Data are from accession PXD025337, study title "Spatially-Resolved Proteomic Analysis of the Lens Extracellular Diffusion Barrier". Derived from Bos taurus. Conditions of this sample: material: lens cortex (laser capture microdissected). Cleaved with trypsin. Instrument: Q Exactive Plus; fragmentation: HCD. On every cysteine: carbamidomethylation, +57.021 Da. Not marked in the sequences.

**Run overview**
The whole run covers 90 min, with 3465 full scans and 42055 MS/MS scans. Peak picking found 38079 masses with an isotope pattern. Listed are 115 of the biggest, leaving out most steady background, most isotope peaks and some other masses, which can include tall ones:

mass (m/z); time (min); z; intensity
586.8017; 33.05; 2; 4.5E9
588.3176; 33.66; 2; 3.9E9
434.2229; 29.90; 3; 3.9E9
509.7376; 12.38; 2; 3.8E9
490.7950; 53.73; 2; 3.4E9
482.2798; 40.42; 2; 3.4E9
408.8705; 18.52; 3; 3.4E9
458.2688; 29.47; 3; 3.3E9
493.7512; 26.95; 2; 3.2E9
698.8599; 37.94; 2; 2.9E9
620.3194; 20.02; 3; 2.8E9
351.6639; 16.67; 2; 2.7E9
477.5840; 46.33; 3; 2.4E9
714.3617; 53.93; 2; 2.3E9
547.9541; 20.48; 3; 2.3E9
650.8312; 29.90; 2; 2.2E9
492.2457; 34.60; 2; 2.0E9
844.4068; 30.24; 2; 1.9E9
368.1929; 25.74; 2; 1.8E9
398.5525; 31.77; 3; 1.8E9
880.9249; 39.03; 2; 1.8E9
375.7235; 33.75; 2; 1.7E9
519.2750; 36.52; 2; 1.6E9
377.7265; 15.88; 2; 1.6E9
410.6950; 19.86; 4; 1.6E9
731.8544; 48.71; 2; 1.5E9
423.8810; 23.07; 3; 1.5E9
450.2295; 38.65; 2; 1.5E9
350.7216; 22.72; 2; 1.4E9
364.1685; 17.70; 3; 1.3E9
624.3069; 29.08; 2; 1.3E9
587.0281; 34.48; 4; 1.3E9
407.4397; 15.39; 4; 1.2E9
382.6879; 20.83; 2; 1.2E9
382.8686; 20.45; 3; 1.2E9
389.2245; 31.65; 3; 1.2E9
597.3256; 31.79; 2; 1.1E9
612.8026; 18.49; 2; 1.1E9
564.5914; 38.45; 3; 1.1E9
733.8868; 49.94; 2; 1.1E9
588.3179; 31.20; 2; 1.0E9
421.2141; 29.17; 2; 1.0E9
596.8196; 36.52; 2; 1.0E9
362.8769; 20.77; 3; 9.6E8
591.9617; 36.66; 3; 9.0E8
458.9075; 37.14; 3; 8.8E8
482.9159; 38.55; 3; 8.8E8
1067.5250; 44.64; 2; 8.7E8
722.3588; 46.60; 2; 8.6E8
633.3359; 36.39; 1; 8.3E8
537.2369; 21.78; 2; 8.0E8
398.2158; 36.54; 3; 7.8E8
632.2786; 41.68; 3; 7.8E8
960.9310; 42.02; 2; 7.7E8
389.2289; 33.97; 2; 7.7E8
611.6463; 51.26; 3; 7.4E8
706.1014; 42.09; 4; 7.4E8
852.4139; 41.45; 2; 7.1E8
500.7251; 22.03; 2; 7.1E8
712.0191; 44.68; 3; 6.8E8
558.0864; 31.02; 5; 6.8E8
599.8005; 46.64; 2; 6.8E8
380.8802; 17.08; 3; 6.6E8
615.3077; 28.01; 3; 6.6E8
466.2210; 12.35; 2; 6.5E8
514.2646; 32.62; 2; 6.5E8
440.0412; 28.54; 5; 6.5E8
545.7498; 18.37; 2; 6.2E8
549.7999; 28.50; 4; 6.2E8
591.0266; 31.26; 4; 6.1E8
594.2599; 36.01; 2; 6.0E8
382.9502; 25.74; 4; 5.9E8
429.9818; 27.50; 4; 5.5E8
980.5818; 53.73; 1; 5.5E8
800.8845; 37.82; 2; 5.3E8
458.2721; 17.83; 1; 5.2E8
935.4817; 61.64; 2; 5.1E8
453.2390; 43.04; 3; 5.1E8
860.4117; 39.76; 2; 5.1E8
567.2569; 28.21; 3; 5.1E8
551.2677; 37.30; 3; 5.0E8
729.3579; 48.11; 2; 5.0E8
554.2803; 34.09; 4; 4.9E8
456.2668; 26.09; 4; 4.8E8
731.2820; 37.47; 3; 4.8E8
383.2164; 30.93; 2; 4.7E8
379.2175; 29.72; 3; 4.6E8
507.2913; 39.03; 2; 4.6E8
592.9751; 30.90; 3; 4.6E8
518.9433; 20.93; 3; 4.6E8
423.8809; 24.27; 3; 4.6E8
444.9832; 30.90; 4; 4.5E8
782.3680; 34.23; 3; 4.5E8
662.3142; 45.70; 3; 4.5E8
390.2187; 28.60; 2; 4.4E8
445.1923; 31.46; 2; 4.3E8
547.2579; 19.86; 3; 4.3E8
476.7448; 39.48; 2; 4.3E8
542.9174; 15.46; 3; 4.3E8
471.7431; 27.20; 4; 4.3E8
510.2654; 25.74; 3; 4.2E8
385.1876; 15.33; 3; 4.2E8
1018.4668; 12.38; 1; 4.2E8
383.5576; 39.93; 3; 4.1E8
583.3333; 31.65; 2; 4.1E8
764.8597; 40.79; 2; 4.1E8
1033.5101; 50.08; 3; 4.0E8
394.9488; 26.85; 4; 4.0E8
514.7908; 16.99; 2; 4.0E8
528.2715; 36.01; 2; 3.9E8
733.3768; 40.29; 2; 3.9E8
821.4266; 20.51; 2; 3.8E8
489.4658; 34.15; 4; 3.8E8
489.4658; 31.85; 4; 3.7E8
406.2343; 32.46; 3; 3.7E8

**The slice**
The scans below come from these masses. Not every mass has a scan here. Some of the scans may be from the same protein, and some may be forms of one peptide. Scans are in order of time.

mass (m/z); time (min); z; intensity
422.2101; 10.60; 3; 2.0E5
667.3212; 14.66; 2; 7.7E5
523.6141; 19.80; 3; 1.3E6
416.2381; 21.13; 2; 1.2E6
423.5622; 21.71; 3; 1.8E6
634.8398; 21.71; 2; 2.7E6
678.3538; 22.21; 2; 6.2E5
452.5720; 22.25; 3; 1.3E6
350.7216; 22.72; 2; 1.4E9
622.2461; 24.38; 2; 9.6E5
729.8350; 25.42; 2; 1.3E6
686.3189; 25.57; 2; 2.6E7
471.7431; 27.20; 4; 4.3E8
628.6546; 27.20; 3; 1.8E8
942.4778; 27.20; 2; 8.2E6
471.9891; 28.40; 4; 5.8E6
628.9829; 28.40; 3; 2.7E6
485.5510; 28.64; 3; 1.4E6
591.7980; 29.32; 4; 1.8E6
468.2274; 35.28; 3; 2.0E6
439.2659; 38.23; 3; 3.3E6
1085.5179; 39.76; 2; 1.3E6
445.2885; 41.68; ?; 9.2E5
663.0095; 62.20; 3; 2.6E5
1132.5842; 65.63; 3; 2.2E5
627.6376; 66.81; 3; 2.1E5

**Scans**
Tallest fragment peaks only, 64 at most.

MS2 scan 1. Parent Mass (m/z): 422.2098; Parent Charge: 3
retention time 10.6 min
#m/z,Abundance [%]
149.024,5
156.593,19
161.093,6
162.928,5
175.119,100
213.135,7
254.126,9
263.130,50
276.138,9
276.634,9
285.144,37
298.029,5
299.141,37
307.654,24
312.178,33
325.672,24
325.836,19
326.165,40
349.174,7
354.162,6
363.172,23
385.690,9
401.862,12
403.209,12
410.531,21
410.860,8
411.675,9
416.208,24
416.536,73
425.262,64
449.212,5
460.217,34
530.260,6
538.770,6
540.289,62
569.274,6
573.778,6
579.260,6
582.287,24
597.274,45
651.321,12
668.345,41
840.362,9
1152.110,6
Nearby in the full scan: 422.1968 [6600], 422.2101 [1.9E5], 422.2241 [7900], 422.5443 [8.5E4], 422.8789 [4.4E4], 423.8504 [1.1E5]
Match: TSRN(deam)HQDLHR
Match confidence: very strong
From: Protein FAM107B (FAM107B, Q2KI00)
Peak assignments:
y1+ +R: 175.119
y2+ +H: 312.178
y2++: 156.593
y3+ +L: 425.262
y3++: 213.135
y4+ +D: 540.289
y5+ +Q: 668.345
y6++ +H: 403.209
y8++ +RN(deam): 538.770
y9++ +S: 582.287
b4+: 460.217
b5+ +H: 597.274
b5++: 299.141
b6++ +Q: 363.172
b7+ +D: 840.362
y5-NH3+: 651.321
y5-H2O++: 325.672
y5-NH3++: 326.165
y8-NH3++: 530.260
y9-NH3++: 573.778
b5-H2O+: 579.260
b6-H2O++: 354.162
b7-H2O++: 411.675
a2+: 161.093
p-H2O+++: 416.208
p-NH3+++: 416.536

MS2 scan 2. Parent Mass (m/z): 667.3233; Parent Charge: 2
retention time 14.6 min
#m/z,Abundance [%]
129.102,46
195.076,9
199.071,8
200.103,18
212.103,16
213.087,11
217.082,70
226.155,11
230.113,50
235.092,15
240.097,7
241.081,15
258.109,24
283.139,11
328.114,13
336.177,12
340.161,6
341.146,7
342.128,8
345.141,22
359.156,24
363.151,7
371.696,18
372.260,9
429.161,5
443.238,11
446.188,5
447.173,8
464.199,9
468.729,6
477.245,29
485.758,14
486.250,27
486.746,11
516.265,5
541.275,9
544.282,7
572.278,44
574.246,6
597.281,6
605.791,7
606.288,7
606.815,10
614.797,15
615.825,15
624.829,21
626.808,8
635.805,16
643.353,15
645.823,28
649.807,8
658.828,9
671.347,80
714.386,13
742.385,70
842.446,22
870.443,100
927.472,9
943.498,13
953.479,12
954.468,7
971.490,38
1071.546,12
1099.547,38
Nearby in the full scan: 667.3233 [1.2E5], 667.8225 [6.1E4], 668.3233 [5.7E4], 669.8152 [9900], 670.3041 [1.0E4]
Match: RTGQEVAQTQES
Match confidence: very strong
From: Protein FAM107B (FAM107B, Q2KI00)
Peak assignments:
y2+ +ES: 235.092
y3+ +Q: 363.151
y4+ +T: 464.199
b4+: 443.238
b5+ +E: 572.278
b6+ +V: 671.347
b6++: 336.177
b7+ +A: 742.385
b7++: 371.696
b8+ +Q: 870.443
b9+ +T: 971.490
b9++: 486.250
b10+ +Q: 1099.547
b11++ +E: 614.797
y2-H2O+: 217.082
y3-H2O+: 345.141
y4-H2O+: 446.188
y4-NH3+: 447.173
y5-H2O+: 574.246
b9-H2O+: 953.479
b9-NH3+: 954.468
b9-H2O++: 477.245
b10-H2O++: 541.275
b11-H2O++: 605.791
b11-NH3++: 606.288
a5+: 544.282
a6+: 643.353
a7+: 714.386
a8+: 842.446
a9+: 943.498
int. AQ: 200.103
int. QT-H2O: 212.103
int. QT: 230.113
int. QE-H2O: 240.097
int. QE: 258.109
int. TQE-H2O: 341.146
int. TQE: 359.156

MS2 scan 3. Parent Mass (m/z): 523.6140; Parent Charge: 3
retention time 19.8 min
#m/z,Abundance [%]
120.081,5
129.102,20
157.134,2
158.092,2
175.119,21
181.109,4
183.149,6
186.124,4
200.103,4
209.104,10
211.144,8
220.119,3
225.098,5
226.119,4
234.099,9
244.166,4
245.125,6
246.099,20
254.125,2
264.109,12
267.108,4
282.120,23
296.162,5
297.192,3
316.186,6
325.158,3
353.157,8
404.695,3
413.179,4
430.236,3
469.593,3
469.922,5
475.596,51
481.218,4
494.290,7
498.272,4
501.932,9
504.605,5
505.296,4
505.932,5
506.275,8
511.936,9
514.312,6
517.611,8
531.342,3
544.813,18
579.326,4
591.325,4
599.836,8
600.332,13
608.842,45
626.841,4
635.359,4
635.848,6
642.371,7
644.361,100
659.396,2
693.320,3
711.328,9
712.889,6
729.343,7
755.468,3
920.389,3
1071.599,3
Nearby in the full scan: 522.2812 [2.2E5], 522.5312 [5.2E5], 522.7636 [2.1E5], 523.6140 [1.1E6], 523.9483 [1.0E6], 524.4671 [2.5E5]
Match: GSHAQTSQIQSIRR
Match confidence: very strong
From: Beta-crystallin A3 (CRYBA1, P11843)
Peak assignments:
y1+ +R: 175.119
y4+ +SIR: 531.342
y5+ +Q: 659.396
y8++ +SQI: 494.290
y9++ +T: 544.813
y10++ +Q: 608.842
y11++ +A: 644.361
y12++ +H: 712.889
y12+++: 475.596
y13+++ +S: 504.605
b3+ +GSH: 282.120
b4+ +A: 353.157
b5+ +Q: 481.218
y1-NH3+: 158.092
y4-NH3+: 514.312
y5-NH3+: 642.371
y9-NH3+: 1071.599
y10-H2O++: 599.836
y10-NH3++: 600.332
y11-H2O++: 635.359
y11-NH3++: 635.848
b3-H2O+: 264.109
a3+: 254.125
p-H2O+++: 517.611
int. HA-CO: 181.109
int. AQ: 200.103
int. HA: 209.104
int. SH: 225.098

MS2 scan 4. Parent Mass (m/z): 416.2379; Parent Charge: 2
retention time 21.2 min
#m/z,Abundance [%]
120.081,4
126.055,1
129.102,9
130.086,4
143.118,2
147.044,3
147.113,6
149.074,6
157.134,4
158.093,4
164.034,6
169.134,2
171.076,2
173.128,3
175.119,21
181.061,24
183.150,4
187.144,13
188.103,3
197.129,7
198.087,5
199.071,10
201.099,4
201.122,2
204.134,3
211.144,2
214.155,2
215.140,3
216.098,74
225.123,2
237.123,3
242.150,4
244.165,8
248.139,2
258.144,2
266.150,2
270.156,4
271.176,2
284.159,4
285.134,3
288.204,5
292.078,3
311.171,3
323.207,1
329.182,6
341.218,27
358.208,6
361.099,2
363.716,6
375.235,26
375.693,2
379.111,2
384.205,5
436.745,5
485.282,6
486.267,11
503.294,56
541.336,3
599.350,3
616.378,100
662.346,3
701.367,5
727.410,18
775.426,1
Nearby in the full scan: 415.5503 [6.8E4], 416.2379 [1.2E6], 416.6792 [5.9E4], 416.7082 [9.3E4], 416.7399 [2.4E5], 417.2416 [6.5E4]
Match: SQIQSIR
Match confidence: very strong
From: Beta-crystallin A3 (CRYBA1, P11843)
Peak assignments:
y1+ +R: 175.119
y2+ +I: 288.204
y3+ +S: 375.235
y4+ +Q: 503.294
y5+ +I: 616.378
b2+ +SQ: 216.098
b3+ +I: 329.182
y1-NH3+: 158.093
y2-NH3+: 271.176
y3-NH3+: 358.208
y4-H2O+: 485.282
y4-NH3+: 486.267
y5-NH3+: 599.350
y6-NH3+: 727.410
y6-H2O++: 363.716
b2-H2O+: 198.087
b2-NH3+: 199.071
b3-H2O+: 311.171
a2+: 188.103
int. SI-CO: 173.128
int. SI: 201.122
int. QI-CO: 214.155
int. QI: 242.150

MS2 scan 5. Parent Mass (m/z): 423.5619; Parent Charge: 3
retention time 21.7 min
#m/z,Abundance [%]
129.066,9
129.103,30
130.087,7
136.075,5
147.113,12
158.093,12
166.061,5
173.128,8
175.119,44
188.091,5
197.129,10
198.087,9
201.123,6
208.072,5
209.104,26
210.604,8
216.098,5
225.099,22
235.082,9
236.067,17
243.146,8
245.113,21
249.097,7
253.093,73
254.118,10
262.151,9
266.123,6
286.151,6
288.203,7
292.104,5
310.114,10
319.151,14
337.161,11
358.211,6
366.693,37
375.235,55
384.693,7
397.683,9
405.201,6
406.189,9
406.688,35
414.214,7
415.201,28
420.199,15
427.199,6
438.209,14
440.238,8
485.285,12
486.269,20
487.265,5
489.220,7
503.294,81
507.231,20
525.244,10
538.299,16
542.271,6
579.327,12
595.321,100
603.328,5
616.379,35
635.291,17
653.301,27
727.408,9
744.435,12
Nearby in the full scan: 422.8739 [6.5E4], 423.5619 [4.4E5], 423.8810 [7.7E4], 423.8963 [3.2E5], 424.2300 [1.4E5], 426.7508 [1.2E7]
Compared with scan 4, the neutral mass is about 437.20 Da heavier. The peaks in common include that scan's y1+, y2+, y3+, y4+ and y5+. Shifted by that mass: scan 4's b2+ to 653.301 (b6+ here).
Match: HAQTSQIQSIR
Match confidence: very strong
From: Beta-crystallin A3 (CRYBA1, P11843)
Peak assignments:
y1+ +R: 175.119
y2+ +I: 288.203
y3+ +S: 375.235
y4+ +Q: 503.294
y5+ +I: 616.379
y6+ +Q: 744.435
b2+ +HA: 209.104
b3+ +Q: 337.161
b4+ +T: 438.209
b5+ +S: 525.244
b6+ +Q: 653.301
y1-NH3+: 158.093
y3-NH3+: 358.211
y4-H2O+: 485.285
y4-NH3+: 486.269
y4-H2O++: 243.146
y6-NH3+: 727.408
b3-H2O+: 319.151
b4-H2O+: 420.199
b4-H2O++: 210.604
b5-H2O+: 507.231
b5-H2O++: 254.118
b6-H2O+: 635.291
int. SI-CO: 173.128
int. SQ-H2O: 198.087
int. SI: 201.123
int. SQ: 216.098

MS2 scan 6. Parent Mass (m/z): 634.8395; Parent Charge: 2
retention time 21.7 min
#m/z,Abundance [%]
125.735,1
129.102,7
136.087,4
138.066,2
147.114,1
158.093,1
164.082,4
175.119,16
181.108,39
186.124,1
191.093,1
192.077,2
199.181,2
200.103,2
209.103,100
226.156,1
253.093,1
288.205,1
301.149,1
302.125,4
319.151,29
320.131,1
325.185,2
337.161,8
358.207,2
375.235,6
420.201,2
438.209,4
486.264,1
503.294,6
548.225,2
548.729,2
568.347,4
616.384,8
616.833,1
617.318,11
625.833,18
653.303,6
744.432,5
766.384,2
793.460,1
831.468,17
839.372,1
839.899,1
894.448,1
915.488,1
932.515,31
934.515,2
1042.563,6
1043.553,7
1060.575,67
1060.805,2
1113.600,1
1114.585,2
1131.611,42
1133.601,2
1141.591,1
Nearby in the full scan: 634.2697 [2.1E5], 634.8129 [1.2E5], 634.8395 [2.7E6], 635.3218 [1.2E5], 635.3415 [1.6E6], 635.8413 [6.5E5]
The same neutral mass as scan 5, at another charge and at about the same time. Shared peaks include scan 5's b4+, b6+, y1+, y2+, y3+, y4+, y5+ and y6+.
Match: HAQTSQIQSIR
Match confidence: very strong
From: Beta-crystallin A3 (CRYBA1, P11843)
Peak assignments:
y1+ +R: 175.119
y2+ +I: 288.205
y3+ +S: 375.235
y4+ +Q: 503.294
y5+ +I: 616.384
y6+ +Q: 744.432
y7+ +S: 831.468
y8+ +T: 932.515
y9+ +Q: 1060.575
y10+ +A: 1131.611
b2+ +HA: 209.103
b3+ +Q: 337.161
b4+ +T: 438.209
b6+ +SQ: 653.303
b7+ +I: 766.384
b8+ +Q: 894.448
y1-NH3+: 158.093
y3-NH3+: 358.207
y4-NH3+: 486.264
y8-NH3+: 915.488
y9-H2O+: 1042.563
y9-NH3+: 1043.553
y10-H2O+: 1113.600
y10-NH3+: 1114.585
b2-H2O+: 191.093
b3-H2O+: 319.151
b3-NH3+: 320.131
b4-H2O+: 420.201
a2+: 181.108
p-H2O++: 625.833
int. AQ: 200.103
int. AQT: 301.149

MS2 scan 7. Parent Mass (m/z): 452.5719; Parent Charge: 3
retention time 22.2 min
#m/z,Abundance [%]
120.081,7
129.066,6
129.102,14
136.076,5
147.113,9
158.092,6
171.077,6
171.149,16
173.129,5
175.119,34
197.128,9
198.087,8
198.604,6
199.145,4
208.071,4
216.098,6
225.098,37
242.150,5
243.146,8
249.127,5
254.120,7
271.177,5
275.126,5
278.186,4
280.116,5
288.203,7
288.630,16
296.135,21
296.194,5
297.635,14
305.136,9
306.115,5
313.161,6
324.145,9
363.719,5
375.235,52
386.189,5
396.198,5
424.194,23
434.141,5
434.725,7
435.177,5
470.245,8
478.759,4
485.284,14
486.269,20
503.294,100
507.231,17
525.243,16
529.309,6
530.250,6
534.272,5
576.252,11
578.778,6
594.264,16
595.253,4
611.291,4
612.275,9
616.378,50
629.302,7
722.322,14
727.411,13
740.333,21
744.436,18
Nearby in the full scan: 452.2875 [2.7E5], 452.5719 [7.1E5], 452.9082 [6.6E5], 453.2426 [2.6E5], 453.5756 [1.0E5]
Relative to scan 6, this peptide measures about 87.03 Da heavier. Recurring here: that scan's y1+, y2+, y3+, y4+, y5+ and y6+. Moved by the same mass: that scan's b2+ to 296.135 (b3+ here), b3+ to 424.194 (b4+ here), b4+ to 525.243 (b5+ here), b6+ to 740.333 (b7+ here).
Match: SHAQTSQIQSIR
Match confidence: very strong
From: Beta-crystallin A3 (CRYBA1, P11843)
Peak assignments:
y1+ +R: 175.119
y2+ +I: 288.203
y3+ +S: 375.235
y4+ +Q: 503.294
y5+ +I: 616.378
y6+ +Q: 744.436
b2+ +SH: 225.098
b3+ +A: 296.135
b4+ +Q: 424.194
b5+ +T: 525.243
b6+ +S: 612.275
b7+ +Q: 740.333
y1-NH3+: 158.092
y2-NH3+: 271.177
y4-H2O+: 485.284
y4-NH3+: 486.269
y4-H2O++: 243.146
y6-NH3+: 727.411
y6-H2O++: 363.719
b5-H2O+: 507.231
b5-H2O++: 254.120
b6-H2O+: 594.264
b6-NH3+: 595.253
b6-H2O++: 297.635
b7-H2O+: 722.322
a4+: 396.198
int. SQ-H2O: 198.087
int. SQ: 216.098
int. QI: 242.150

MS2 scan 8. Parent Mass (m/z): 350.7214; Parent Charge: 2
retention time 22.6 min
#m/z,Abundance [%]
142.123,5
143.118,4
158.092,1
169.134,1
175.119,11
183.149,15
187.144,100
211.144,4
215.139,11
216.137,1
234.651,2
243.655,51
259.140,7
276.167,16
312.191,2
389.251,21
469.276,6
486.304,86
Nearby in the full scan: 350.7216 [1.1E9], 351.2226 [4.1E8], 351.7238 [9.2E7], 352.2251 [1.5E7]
Match: no confident match

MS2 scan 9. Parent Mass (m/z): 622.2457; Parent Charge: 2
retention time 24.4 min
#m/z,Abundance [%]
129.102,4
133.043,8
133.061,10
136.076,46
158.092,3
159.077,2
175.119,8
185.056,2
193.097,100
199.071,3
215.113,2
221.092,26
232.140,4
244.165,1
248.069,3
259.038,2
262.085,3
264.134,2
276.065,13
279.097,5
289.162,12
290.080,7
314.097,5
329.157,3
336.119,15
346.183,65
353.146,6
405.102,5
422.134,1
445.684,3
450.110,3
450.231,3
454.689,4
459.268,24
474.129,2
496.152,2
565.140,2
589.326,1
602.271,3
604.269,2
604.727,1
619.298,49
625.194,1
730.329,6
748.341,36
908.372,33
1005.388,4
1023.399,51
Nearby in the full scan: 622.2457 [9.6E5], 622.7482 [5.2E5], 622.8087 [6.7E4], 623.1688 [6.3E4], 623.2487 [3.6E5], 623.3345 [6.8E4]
Match: GYDCECLGGGR
Match confidence: very strong
From: 14 kDa phosphohistidine phosphatase (PHPT1, Q32PA4)
Peak assignments:
y1+ +R: 175.119
y2+ +G: 232.140
y3+ +G: 289.162
y4+ +G: 346.183
y5+ +L: 459.268
y6+ +C: 619.298
y7+ +E: 748.341
y8+ +C: 908.372
y8++: 454.689
y9+ +D: 1023.399
b2+ +GY: 221.092
b3+ +D: 336.119
b4+ +C: 496.152
b5+ +E: 625.194
y1-NH3+: 158.092
y2-NH3+: 215.113
y4-NH3+: 329.157
y6-NH3+: 602.271
y7-H2O+: 730.329
y8-H2O++: 445.684
y9-H2O+: 1005.388
a2+: 193.097
int. DC-CO: 248.069
int. CE-CO: 262.085
int. DC: 276.065
int. YD: 279.097
int. CE: 290.080
int. CEC: 450.110
int. DCEC: 565.140
immonium C(cam): 133.043
immonium Y: 136.076

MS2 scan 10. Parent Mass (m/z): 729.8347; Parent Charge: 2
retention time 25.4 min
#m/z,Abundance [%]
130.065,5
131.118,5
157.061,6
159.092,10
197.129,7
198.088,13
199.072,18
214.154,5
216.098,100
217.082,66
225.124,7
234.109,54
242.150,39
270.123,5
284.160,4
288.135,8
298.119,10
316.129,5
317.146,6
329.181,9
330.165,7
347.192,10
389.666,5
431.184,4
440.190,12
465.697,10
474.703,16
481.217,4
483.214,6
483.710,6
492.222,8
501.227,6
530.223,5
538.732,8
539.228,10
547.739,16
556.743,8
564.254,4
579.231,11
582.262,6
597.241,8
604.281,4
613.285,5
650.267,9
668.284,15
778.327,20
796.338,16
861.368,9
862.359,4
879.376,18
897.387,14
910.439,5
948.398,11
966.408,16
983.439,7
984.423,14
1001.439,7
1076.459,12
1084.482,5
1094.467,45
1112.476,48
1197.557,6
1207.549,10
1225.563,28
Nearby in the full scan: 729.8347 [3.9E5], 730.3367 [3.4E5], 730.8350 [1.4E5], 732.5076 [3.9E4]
Match: EWGSHAQTSQIQS
Match confidence: very strong
From: Beta-crystallin A3 (CRYBA1, P11843)
Peak assignments:
y2+ +QS: 234.109
y3+ +I: 347.192
b2+ +EW: 316.129
b5+ +GSH: 597.241
b6+ +A: 668.284
b7+ +Q: 796.338
b8+ +T: 897.387
b9+ +S: 984.423
b10+ +Q: 1112.476
b10++: 556.743
b11+ +I: 1225.563
b11++: 613.285
y2-H2O+: 216.098
y2-NH3+: 217.082
y3-H2O+: 329.181
y3-NH3+: 330.165
b2-H2O+: 298.119
b5-H2O+: 579.231
b6-H2O+: 650.267
b7-H2O+: 778.327
b7-H2O++: 389.666
b8-H2O+: 879.376
b8-H2O++: 440.190
b9-H2O+: 966.408
b9-H2O++: 483.710
b10-H2O+: 1094.467
b10-H2O++: 547.739
b11-H2O+: 1207.549
b11-H2O++: 604.281
a2+: 288.135
a10+: 1084.482
int. QI-CO: 214.154
int. QI: 242.150
int. QTS: 317.146
immonium W: 159.092

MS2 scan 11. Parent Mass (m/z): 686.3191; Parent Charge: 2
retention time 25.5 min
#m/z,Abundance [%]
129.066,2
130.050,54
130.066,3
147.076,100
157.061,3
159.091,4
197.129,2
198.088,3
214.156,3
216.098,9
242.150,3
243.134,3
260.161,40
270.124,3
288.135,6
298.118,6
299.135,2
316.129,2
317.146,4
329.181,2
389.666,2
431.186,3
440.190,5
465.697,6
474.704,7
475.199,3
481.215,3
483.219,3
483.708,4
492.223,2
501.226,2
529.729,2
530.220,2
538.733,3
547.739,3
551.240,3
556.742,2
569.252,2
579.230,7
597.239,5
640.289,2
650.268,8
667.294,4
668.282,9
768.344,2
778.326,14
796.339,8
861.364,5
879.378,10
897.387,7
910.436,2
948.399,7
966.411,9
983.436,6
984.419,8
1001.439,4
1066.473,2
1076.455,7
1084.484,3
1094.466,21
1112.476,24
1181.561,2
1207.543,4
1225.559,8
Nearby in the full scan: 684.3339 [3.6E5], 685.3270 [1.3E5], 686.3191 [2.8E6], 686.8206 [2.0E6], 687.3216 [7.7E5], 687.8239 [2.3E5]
Compared with scan 10, this peptide measures about 87.03 Da lighter. Shared peaks include scan 10's b5+, b6+, b7+, b8+, b9+, b10+, b10++ and b11+. Shifted by that mass: that scan's y2+ to 147.076 (y1+ here), y3+ to 260.161 (y2+ here).
Match: EWGSHAQTSQIQ
Match confidence: very strong
From: Beta-crystallin A3 (CRYBA1, P11843)
Peak assignments:
y1+ +Q: 147.076
y2+ +I: 260.161
b2+ +EW: 316.129
b5+ +GSH: 597.239
b6+ +A: 668.282
b7+ +Q: 796.339
b8+ +T: 897.387
b9+ +S: 984.419
b10+ +Q: 1112.476
b10++: 556.742
b11+ +I: 1225.559
y1-H2O+: 129.066
y1-NH3+: 130.050
y2-H2O+: 242.150
y2-NH3+: 243.134
b2-H2O+: 298.118
b5-H2O+: 579.230
b6-H2O+: 650.268
b7-H2O+: 778.326
b7-H2O++: 389.666
b8-H2O+: 879.378
b8-H2O++: 440.190
b9-H2O+: 966.411
b9-H2O++: 483.708
b10-H2O+: 1094.466
b10-H2O++: 547.739
b11-H2O+: 1207.543
a2+: 288.135
a6+: 640.289
a7+: 768.344
a10+: 1084.484
int. SQ-H2O: 198.088
int. SQ: 216.098
int. QTS-H2O: 299.135
int. QTS: 317.146
int. SQI: 329.181
immonium W: 159.091

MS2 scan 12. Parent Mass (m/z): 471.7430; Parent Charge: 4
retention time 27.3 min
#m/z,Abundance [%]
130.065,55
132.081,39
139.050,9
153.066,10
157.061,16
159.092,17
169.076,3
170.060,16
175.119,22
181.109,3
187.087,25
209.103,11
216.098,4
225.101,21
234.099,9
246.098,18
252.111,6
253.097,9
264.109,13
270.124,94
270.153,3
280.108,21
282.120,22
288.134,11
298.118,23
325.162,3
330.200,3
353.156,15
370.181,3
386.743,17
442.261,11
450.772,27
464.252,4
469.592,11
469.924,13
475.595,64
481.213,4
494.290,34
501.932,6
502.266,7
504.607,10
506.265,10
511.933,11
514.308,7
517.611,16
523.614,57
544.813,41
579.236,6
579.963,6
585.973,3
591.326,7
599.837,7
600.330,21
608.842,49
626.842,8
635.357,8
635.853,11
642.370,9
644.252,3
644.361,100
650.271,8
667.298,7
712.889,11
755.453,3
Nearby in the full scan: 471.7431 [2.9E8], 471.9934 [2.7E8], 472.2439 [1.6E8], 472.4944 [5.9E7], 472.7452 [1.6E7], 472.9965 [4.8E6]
Compared with scan 3, this peptide measures about 315.12 Da heavier. The peaks in common include scan 3's y1+, y8++, y9++, y10++, y11++, y12++, y12+++ and y13+++.
Match: EWGSHAQTSQIQSIRR
Match confidence: very strong
From: Beta-crystallin A3 (CRYBA1, P11843)
Peak assignments:
y1+ +R: 175.119
y5++: 330.200
y6++ +I: 386.743
y7++ +Q: 450.772
y8++ +S: 494.290
y9++ +T: 544.813
y10++ +Q: 608.842
y11++ +A: 644.361
y12++ +H: 712.889
y12+++: 475.595
y13+++ +S: 504.607
y14+++ +G: 523.614
y4-NH3+: 514.308
y5-NH3+: 642.370
y6-NH3+: 755.453
y7-NH3++: 442.261
y10-H2O++: 599.837
y10-NH3++: 600.330
y11-H2O++: 635.357
y11-NH3++: 635.853
b2-H2O+: 298.118
b5-H2O+: 579.236
b6-H2O+: 650.271
a2+: 288.134
int. HA-CO: 181.109
int. HA: 209.103
int. SQ: 216.098
int. SH: 225.101
int. GSH-H2O: 264.109
int. GSH: 282.120
int. GSHA: 353.156
immonium W: 159.092

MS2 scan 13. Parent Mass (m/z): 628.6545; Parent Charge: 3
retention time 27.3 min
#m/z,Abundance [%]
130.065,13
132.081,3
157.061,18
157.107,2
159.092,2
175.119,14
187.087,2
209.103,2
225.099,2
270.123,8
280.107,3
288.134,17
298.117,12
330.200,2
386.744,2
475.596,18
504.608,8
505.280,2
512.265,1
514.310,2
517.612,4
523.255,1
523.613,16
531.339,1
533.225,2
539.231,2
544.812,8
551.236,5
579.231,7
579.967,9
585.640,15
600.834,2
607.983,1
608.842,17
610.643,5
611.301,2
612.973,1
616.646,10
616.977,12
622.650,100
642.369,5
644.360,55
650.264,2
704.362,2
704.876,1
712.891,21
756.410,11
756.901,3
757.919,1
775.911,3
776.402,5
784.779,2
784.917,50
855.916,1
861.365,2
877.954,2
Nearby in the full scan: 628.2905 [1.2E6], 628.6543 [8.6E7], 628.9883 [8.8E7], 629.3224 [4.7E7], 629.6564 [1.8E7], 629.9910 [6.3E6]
Same neutral mass as scan 12, in a different charge state and at about the same time. Recurring here: scan 12's y5++, y6++, y9++, y10++, y11++, y12++, y13+++ and y14+++.
Match: EWGSHAQTSQIQSIRR
Match confidence: very strong
From: Beta-crystallin A3 (CRYBA1, P11843)
Peak assignments:
y1+ +R: 175.119
y4+ +SIR: 531.339
y5++ +Q: 330.200
y6++ +I: 386.744
y9++ +TSQ: 544.812
y10++ +Q: 608.842
y11++ +A: 644.360
y12++ +H: 712.891
y13++ +S: 756.410
y13+++: 504.608
y14++ +G: 784.917
y14+++: 523.613
y15++ +W: 877.954
y15+++: 585.640
y1-H2O+: 157.107
y4-NH3+: 514.310
y5-NH3+: 642.369
y14-H2O++: 775.911
y14-NH3++: 776.402
b2-H2O+: 298.117
b5-H2O+: 579.231
b6-H2O+: 650.264
a2+: 288.134
p-H2O+++: 622.650
int. HA: 209.103
int. SH: 225.099
immonium W: 159.092

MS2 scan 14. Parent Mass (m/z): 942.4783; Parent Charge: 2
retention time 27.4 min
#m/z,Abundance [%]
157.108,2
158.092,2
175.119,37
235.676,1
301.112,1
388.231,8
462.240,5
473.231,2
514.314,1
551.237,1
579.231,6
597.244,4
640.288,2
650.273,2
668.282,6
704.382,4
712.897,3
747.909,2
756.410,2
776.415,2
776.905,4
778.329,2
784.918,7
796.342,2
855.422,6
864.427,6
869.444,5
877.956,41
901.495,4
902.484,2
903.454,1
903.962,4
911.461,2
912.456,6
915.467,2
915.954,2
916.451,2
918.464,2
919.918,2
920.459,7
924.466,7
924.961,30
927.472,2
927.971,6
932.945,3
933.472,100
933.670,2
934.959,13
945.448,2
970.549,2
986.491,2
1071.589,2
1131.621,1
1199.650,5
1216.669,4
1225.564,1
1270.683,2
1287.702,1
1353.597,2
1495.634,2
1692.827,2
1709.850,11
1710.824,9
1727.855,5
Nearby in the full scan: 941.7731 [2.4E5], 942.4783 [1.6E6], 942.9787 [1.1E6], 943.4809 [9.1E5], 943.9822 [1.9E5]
Same neutral mass as scan 13, in a different charge state and at about the same time. Recurring here: scan 13's y1+, y12++, y13++, y14++ and y15++.
Match: EWGSHAQTSQIQSIRR
Match confidence: very strong
From: Beta-crystallin A3 (CRYBA1, P11843)
Peak assignments:
y1+ +R: 175.119
y10+: 1216.669
y11+ +A: 1287.702
y12++ +H: 712.897
y13++ +S: 756.410
y14++ +G: 784.918
y15++ +W: 877.956
b5+: 597.244
b6+ +A: 668.282
b7+ +Q: 796.342
b11+: 1225.564
b15+: 1709.850
b15++: 855.422
y1-H2O+: 157.108
y1-NH3+: 158.092
y4-NH3+: 514.314
y8-NH3+: 970.549
y9-NH3+: 1071.589
y10-NH3+: 1199.650
y11-NH3+: 1270.683
y12-NH3++: 704.382
y14-NH3++: 776.415
y15-NH3++: 869.444
b5-H2O+: 579.231
b6-H2O+: 650.273
b7-H2O+: 778.329
b15-NH3+: 1692.827
a6+: 640.288
p-H2O++: 933.472

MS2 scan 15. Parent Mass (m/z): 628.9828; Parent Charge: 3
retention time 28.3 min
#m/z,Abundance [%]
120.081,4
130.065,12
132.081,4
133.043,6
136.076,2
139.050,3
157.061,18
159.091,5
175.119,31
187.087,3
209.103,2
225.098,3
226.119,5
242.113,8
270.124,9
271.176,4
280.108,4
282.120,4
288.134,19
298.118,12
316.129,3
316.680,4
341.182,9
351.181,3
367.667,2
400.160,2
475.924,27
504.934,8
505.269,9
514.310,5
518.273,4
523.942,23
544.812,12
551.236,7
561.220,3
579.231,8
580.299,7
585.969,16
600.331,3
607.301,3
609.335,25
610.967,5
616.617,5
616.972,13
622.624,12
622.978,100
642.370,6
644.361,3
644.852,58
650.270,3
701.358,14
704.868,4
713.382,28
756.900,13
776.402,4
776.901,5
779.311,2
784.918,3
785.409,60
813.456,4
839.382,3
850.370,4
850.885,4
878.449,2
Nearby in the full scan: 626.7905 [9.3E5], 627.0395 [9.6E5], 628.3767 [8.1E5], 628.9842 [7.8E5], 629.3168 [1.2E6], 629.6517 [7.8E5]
Against scan 12, the neutral mass is about 0.98 Da heavier. The peaks in common include that scan's y1+ and y9++. Moved by the same mass, divided by the ion's charge: that scan's y10++ to 609.335, y11++ to 644.852, y12++ to 713.382, y13+++ to 504.934, y14+++ to 523.942.
Match: EWGSHAQ(deam)TSQIQSIRR
Match confidence: strong
From: Beta-crystallin A3 (CRYBA1, P11843)
Peak assignments:
y1+ +R: 175.119
y9++: 544.812
y10++ +Q(deam): 609.335
y11++ +A: 644.852
y12++ +H: 713.382
y13++ +S: 756.900
y13+++: 504.934
y14++ +G: 785.409
y14+++: 523.942
y15++ +W: 878.449
y15+++: 585.969
b2+ +EW: 316.129
y4-NH3+: 514.310
y5-NH3+: 642.370
y10-H2O++: 600.331
y12-NH3++: 704.868
y14-H2O++: 776.402
y14-NH3++: 776.901
b2-H2O+: 298.118
b5-H2O+: 579.231
b6-H2O+: 650.270
b7-H2O+: 779.311
a2+: 288.134
p-H2O+++: 622.978
int. HA: 209.103
int. SH: 225.098
int. GSH: 282.120
immonium W: 159.091
y13+++ M+1: 505.269

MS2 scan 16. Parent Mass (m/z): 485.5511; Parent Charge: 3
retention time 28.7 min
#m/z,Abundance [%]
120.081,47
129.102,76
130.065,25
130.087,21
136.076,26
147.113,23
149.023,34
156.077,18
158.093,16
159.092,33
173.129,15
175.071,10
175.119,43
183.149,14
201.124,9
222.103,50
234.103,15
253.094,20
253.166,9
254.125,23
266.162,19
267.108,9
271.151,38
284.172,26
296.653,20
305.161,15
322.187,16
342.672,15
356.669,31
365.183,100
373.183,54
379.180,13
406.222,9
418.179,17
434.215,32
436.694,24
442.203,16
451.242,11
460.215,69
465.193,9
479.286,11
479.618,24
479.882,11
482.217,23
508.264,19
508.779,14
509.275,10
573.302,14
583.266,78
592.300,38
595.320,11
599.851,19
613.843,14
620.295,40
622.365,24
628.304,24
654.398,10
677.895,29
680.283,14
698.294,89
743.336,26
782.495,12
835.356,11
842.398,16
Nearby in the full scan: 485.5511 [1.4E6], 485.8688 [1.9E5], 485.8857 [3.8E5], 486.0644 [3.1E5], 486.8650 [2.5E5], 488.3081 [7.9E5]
Match: NRYWHDTCFR
Match confidence: very strong
From: Four and a half LIM domains protein 1 (FHL1, A0AAA9S5Q9)
Peak assignments:
y1+ +R: 175.119
y2+ +F: 322.187
y3+ +C: 482.217
y4+ +T: 583.266
y5+ +D: 698.294
y6+ +H: 835.356
y6++: 418.179
b2+ +NR: 271.151
b3+ +Y: 434.215
b4+ +W: 620.295
b5++ +H: 379.180
b6++ +D: 436.694
y1-NH3+: 158.093
y2-NH3+: 305.161
y3-NH3+: 465.193
y5-H2O+: 680.283
b2-NH3+: 254.125
a3+: 406.222
a4+: 592.300
immonium F: 120.081
immonium Y: 136.076
immonium W: 159.092

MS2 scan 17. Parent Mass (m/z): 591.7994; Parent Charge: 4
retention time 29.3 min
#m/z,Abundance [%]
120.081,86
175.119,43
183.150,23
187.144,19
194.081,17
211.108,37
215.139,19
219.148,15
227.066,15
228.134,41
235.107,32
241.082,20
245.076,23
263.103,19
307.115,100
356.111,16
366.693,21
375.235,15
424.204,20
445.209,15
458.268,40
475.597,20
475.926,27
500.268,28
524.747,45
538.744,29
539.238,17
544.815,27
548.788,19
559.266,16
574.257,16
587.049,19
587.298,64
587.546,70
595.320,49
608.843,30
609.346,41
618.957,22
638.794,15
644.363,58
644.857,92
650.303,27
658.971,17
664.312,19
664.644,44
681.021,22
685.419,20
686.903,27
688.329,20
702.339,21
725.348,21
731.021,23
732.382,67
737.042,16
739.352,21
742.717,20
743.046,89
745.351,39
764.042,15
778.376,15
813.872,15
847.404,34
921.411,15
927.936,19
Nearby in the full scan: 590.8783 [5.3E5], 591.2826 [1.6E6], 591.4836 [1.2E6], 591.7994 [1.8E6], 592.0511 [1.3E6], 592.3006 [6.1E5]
Relative to scan 15, this peptide measures about 479.24 Da heavier. The peaks in common include that scan's y1+, y9++, y10++ and y11++.
Match: HWREWGSHAQ(deam)TSQIQSIRR
Match confidence: moderate
Could also be: HWREWGSHAQTSQIQSIRR as its M+1 isotope [very weak]
The 1 Da shift has two readings: isotope or deamidation.
From: Beta-crystallin A3 (CRYBA1, P11843), if the peptide is right
Peak assignments for the leading candidate:
y1+ +R: 175.119
y9++: 544.815
y10++ +Q(deam): 609.346
y11++ +A: 644.857
y12+++ +H: 475.926
y17+++: 681.021
y18+++ +W: 743.046
b8++: 538.744
b9++ +A: 574.257
b10++ +Q(deam): 638.794
b7-H2O+: 921.411
p-H2O++++: 587.298
p-NH3++++: 587.546

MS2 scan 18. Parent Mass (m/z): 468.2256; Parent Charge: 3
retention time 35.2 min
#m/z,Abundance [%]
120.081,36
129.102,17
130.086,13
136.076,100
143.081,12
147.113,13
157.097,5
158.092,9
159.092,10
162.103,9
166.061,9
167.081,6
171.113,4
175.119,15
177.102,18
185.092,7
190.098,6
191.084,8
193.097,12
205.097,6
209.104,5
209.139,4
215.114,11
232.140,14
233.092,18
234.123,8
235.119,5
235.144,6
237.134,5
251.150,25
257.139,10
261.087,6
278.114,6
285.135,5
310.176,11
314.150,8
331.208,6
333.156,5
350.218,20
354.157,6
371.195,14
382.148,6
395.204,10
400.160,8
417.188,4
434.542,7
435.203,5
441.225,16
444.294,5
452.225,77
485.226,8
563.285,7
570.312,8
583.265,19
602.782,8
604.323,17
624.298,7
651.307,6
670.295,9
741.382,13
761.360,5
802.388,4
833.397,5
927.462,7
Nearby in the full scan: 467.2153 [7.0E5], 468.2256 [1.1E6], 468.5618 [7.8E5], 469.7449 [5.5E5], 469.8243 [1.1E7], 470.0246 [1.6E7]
Match: IHVYGYSMGYGR
Match confidence: very strong
From: 14 kDa phosphohistidine phosphatase (PHPT1, Q32PA4)
Peak assignments:
y1+ +R: 175.119
y2+ +G: 232.140
y3+ +Y: 395.204
y4+ +G: 452.225
y5+ +M: 583.265
y6+ +S: 670.295
y7++ +Y: 417.188
b2+ +IH: 251.150
b3+ +V: 350.218
y1-NH3+: 158.092
y2-NH3+: 215.114
y4-NH3+: 435.203
b7-H2O+: 802.388
int. HV-CO: 209.139
int. HV: 237.134
int. GYG: 278.114
immonium Y: 136.076

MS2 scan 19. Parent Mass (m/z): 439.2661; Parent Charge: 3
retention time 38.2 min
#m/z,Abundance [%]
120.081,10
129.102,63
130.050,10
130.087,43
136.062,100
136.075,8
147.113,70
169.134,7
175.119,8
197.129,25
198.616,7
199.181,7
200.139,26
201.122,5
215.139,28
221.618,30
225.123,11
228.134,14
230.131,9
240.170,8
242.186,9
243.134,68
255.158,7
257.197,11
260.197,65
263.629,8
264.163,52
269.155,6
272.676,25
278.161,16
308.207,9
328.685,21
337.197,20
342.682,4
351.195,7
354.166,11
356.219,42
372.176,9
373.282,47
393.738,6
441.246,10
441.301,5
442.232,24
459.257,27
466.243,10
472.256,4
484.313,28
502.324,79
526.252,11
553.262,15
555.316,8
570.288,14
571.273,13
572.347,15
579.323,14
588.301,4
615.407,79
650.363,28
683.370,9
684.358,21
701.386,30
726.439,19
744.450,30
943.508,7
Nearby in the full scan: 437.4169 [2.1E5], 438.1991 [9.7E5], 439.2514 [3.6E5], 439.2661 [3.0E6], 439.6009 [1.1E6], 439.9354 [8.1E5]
Match: KKSDLEIELLK
Match confidence: very strong
From: Protein FAM107B (FAM107B, Q2KI00)
Peak assignments:
y1+ +K: 147.113
y2+ +L: 260.197
y3+ +L: 373.282
y4+ +E: 502.324
y5+ +I: 615.407
y5++: 308.207
y6+ +E: 744.450
b2+ +KK: 257.197
b2++: 129.102
b4+ +SD: 459.257
b4++: 230.131
b5+ +L: 572.347
b6+ +E: 701.386
b6++: 351.195
b8+ +IE: 943.508
b8++: 472.256
y1-NH3+: 130.087
y2-H2O+: 242.186
y4-H2O+: 484.313
y6-H2O+: 726.439
b2-NH3+: 240.170
b4-H2O+: 441.246
b4-NH3+: 442.232
b4-NH3++: 221.618
b5-NH3+: 555.316
b5-NH3++: 278.161
b6-H2O+: 683.370
b6-NH3+: 684.358
b6-NH3++: 342.682
int. LE-CO: 215.139
int. LE-H2O: 225.123
int. LE: 243.134
int. EIE-H2O: 354.166
int. LEI: 356.219
int. EIE: 372.176

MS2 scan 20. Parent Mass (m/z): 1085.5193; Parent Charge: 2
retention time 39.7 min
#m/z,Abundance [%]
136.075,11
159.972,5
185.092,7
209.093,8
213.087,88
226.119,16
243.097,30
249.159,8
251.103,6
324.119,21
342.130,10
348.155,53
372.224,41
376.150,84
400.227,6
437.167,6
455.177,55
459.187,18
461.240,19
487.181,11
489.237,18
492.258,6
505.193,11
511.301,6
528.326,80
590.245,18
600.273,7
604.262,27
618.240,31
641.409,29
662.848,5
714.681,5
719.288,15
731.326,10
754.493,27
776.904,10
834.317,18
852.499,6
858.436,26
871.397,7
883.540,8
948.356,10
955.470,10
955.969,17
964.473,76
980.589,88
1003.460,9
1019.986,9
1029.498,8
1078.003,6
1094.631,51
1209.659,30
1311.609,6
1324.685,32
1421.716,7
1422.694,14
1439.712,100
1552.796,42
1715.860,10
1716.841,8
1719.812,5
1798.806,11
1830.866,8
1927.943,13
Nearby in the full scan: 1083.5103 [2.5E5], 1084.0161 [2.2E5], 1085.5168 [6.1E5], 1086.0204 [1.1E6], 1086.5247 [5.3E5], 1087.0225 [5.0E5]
Match: (ac)-AEPDYIDDDNPELIRPQK
Match confidence: very strong
From: Protein FAM107B (FAM107B, Q2KI00)
Peak assignments:
y3+ +PQK: 372.224
y4+ +R: 528.326
y5+ +I: 641.409
y6+ +L: 754.493
y7+ +E: 883.540
y8+ +P: 980.589
y9+ +N: 1094.631
y10+ +D: 1209.659
y11+ +D: 1324.685
y11++: 662.848
y12+ +D: 1439.712
y13+ +I: 1552.796
y13++: 776.904
y14+ +Y: 1715.860
y14++: 858.436
y16+ +PD: 1927.943
y16++: 964.473
b2+ +(ac)-AE: 243.097
b4+ +PD: 455.177
b5+ +Y: 618.240
b6+ +I: 731.326
b15+: 1798.806
y4-NH3+: 511.301
y12-NH3+: 1422.694
y16-H2O++: 955.470
y16-NH3++: 955.969
y17-H2O++: 1019.986
b4-H2O+: 437.167
b17-H2O++: 1003.460
a5+: 590.245
int. PD-CO: 185.092
int. PD: 213.087
int. PQ: 226.119
int. EPD-H2O: 324.119
int. EPD: 342.130
int. PDY: 376.150
int. PDYI: 489.237
int. EPDY: 505.193
int. PDYID: 604.262
int. PDYIDD: 719.288
immonium Y: 136.075

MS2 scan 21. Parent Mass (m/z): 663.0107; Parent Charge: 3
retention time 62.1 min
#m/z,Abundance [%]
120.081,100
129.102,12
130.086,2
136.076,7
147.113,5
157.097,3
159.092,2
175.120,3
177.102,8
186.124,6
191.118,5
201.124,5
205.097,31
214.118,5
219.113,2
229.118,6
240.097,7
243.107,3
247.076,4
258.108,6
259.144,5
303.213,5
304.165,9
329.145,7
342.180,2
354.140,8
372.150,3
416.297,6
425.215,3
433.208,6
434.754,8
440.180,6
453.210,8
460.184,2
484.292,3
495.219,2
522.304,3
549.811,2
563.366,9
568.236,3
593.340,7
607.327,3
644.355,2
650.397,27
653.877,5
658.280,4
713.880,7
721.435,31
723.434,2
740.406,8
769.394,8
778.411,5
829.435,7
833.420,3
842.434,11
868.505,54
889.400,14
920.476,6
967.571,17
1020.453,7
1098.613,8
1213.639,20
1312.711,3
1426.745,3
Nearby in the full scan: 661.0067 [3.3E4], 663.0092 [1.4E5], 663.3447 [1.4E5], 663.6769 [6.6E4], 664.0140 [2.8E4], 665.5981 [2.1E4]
Match: FGVEQNVDMVFASFIRK
Match confidence: very strong
From: Pyruvate kinase (PKM, A0AAA9RXQ2)
Peak assignments:
y1+ +K: 147.113
y2+ +R: 303.213
y3+ +I: 416.297
y4+ +F: 563.366
y5+ +S: 650.397
y6+ +A: 721.435
y7+ +F: 868.505
y7++: 434.754
y8+ +V: 967.571
y8++: 484.292
y9+ +M: 1098.613
y9++: 549.811
y10+ +D: 1213.639
y10++: 607.327
y11+ +V: 1312.711
y12+ +N: 1426.745
y12++: 713.880
y14++ +EQ: 842.434
y16++ +GV: 920.476
b2+ +FG: 205.097
b3+ +V: 304.165
b4+ +E: 433.208
b8+: 889.400
b9+ +M: 1020.453
y1-H2O+: 129.102
y1-NH3+: 130.086
y13-NH3++: 769.394
y14-H2O++: 833.420
b6-NH3+: 658.280
a2+: 177.102
int. GV: 157.097
int. NV-CO: 186.124
int. FA-CO: 191.118
int. VE-CO: 201.124
int. NV: 214.118
int. FA: 219.113
int. VE: 229.118
int. EQ-H2O: 240.097
int. QN: 243.107
int. DM: 247.076
int. EQ: 258.108
int. NVD: 329.145
int. QNV: 342.180
int. EQN-H2O: 354.140
int. EQN: 372.150
int. FASF: 453.210
int. NVDM: 460.184
immonium F: 120.081

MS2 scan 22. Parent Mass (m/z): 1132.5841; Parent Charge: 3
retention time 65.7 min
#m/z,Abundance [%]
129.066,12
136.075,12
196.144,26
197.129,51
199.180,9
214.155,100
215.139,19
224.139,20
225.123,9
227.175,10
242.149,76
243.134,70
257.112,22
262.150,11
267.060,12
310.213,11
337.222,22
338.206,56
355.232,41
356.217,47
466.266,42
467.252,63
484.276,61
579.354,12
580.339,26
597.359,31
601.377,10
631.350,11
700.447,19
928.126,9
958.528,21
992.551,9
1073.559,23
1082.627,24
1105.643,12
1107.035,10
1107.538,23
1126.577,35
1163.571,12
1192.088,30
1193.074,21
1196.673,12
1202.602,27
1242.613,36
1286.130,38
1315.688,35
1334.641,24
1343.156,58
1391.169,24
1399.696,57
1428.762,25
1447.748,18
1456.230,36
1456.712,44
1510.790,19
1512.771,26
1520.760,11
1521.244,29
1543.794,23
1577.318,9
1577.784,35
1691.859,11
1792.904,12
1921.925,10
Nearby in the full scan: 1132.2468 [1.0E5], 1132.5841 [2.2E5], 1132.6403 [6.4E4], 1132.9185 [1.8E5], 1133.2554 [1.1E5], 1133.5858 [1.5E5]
Match: QILEILNSTGIEYETFDILEDEEVRQGLK as its M+1 isotope
Match confidence: very strong
From: Glutaredoxin-3 (GLRX3, Q58DA7)
Peak assignments:
y5+: 601.377
y6+ +V: 700.447
y8+ +EE: 958.528
y9+ +D: 1073.559
y10+ +E: 1202.602
y11+ +L: 1315.688
y12+ +I: 1428.762
y13+ +D: 1543.794
y18++: 1107.035
y19++ +I: 1163.571
y20++ +G: 1192.088
y21++ +T: 1242.613
y22++ +S: 1286.130
y23++ +N: 1343.156
y24++ +L: 1399.696
y25++ +I: 1456.230
y26++ +E: 1520.760
y27++ +L: 1577.318
b2+ +QI: 242.149
b3+ +L: 355.232
b4+ +E: 484.276
b5+ +I: 597.359
y23-NH3++: 1334.641
y24-NH3++: 1391.169
b2-H2O+: 224.139
b2-NH3+: 225.123
b3-H2O+: 337.222
b3-NH3+: 338.206
b4-H2O+: 466.266
b4-NH3+: 467.252
b5-H2O+: 579.354
b5-NH3+: 580.339
a2+: 214.155
p-NH3+++: 1126.577
int. IL-CO: 199.180
int. LE-CO: 215.139
int. IL: 227.175
int. LE: 243.134
int. ILE: 356.217
immonium Y: 136.075
y18++ M+1: 1107.538

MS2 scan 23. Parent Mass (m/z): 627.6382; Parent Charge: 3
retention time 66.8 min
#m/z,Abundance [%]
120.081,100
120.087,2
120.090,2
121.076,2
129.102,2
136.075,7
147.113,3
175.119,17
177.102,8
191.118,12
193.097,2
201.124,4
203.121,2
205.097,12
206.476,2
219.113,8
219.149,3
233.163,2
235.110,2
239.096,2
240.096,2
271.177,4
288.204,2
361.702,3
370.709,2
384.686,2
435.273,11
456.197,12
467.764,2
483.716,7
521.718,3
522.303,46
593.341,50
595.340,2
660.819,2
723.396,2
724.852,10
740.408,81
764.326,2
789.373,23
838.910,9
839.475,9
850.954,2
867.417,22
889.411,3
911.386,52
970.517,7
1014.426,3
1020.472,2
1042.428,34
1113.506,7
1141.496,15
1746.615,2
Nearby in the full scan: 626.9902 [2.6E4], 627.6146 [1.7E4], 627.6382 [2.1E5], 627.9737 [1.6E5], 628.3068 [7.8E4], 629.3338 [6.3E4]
Relative to scan 21, this peptide measures about 106.12 Da lighter. Recurring here: scan 21's b2+. Moved by the same mass, divided by the ion's charge: that scan's y12++ to 660.819 (y11++ here), y14++ to 789.373 (y13++ here), y16++ to 867.417 (y15++ here).
Match: FGVEQNVDMVFASFIR with a sodium ion in place of a proton (+21.982 Da); the site is not settled
Match confidence: strong
From: Pyruvate kinase (PKM, A0AAA9RXQ2)
Peak assignments:
y1+ +R: 175.119
y2+ +I: 288.204
y3+ +F: 435.273
y4+ +S: 522.303
y5+ +A: 593.341
y6+ +F: 740.408
y6++: 370.709
y7+ +V: 839.475
y8+ +M: 970.517
y11++ +NVD(na): 660.819
y12++ +Q: 724.852
y13++ +E: 789.373
y14++ +V: 838.910
y15++ +G: 867.417
b2+ +FG: 205.097
b8+: 911.386
b9+ +M: 1042.428
b10+ +V: 1141.496
y2-NH3+: 271.177
y6-H2O++: 361.702
a2+: 177.102
a9+: 1014.426
a10+: 1113.506
int. FA-CO: 191.118
int. FA: 219.113
int. SF: 235.110
immonium F: 120.081

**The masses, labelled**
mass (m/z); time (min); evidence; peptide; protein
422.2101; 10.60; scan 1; TSRN(deam)HQDLHR; FAM107B
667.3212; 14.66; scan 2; RTGQEVAQTQES; FAM107B
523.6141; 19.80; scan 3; GSHAQTSQIQSIRR; CRYBA1
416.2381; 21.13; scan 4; SQIQSIR; CRYBA1
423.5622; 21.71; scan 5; HAQTSQIQSIR; CRYBA1
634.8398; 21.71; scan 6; HAQTSQIQSIR; CRYBA1
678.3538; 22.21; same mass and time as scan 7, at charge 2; SHAQTSQIQSIR; CRYBA1
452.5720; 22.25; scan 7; SHAQTSQIQSIR; CRYBA1
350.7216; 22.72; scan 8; no label; -
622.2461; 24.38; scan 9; GYDCECLGGGR; PHPT1
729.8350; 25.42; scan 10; EWGSHAQTSQIQS; CRYBA1
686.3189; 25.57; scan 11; EWGSHAQTSQIQ; CRYBA1
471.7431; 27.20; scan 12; EWGSHAQTSQIQSIRR; CRYBA1
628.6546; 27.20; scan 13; EWGSHAQTSQIQSIRR; CRYBA1
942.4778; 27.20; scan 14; EWGSHAQTSQIQSIRR; CRYBA1
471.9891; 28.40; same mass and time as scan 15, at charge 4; EWGSHAQ(deam)TSQIQSIRR; CRYBA1
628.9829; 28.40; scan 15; EWGSHAQ(deam)TSQIQSIRR; CRYBA1
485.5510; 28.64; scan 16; NRYWHDTCFR; FHL1
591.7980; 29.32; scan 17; HWREWGSHAQ(deam)TSQIQSIRR (uncertain); CRYBA1, if the peptide is right
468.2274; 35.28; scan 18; IHVYGYSMGYGR; PHPT1
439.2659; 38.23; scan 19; KKSDLEIELLK; FAM107B
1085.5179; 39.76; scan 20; (ac)-AEPDYIDDDNPELIRPQK; FAM107B
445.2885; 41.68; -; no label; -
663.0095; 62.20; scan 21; FGVEQNVDMVFASFIRK; PKM
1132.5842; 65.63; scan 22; QILEILNSTGIEYETFDILEDEEVRQGLK as its M+1 isotope; GLRX3
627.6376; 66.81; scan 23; FGVEQNVDMVFASFIR plus a sodium ion in place of a proton (+21.982 Da), site not determined; PKM

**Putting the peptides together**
- Scans 1, 2, 19 and 20: 4 peptides of Protein FAM107B (FAM107B, Q2KI00). These scans cover residues 2-19, 26-35, 76-86 and 120-131 of its 131 residues.
- Scans 3, 4, 5, 6, 7, 10, 11, 12, 13, 14 and 15: 7 peptides of Beta-crystallin A3 (CRYBA1, P11843). These scans cover residues 197-212 of its 215 residues. Scan 17 may belong here too.
- Scans 9 and 18: 2 peptides of 14 kDa phosphohistidine phosphatase (PHPT1, Q32PA4). These scans cover residues 68-78 and 88-99 of its 125 residues.
- Scans 21 and 23: 2 peptides of Pyruvate kinase (PKM, A0AAA9RXQ2). These scans cover residues 231-247 of its 531 residues.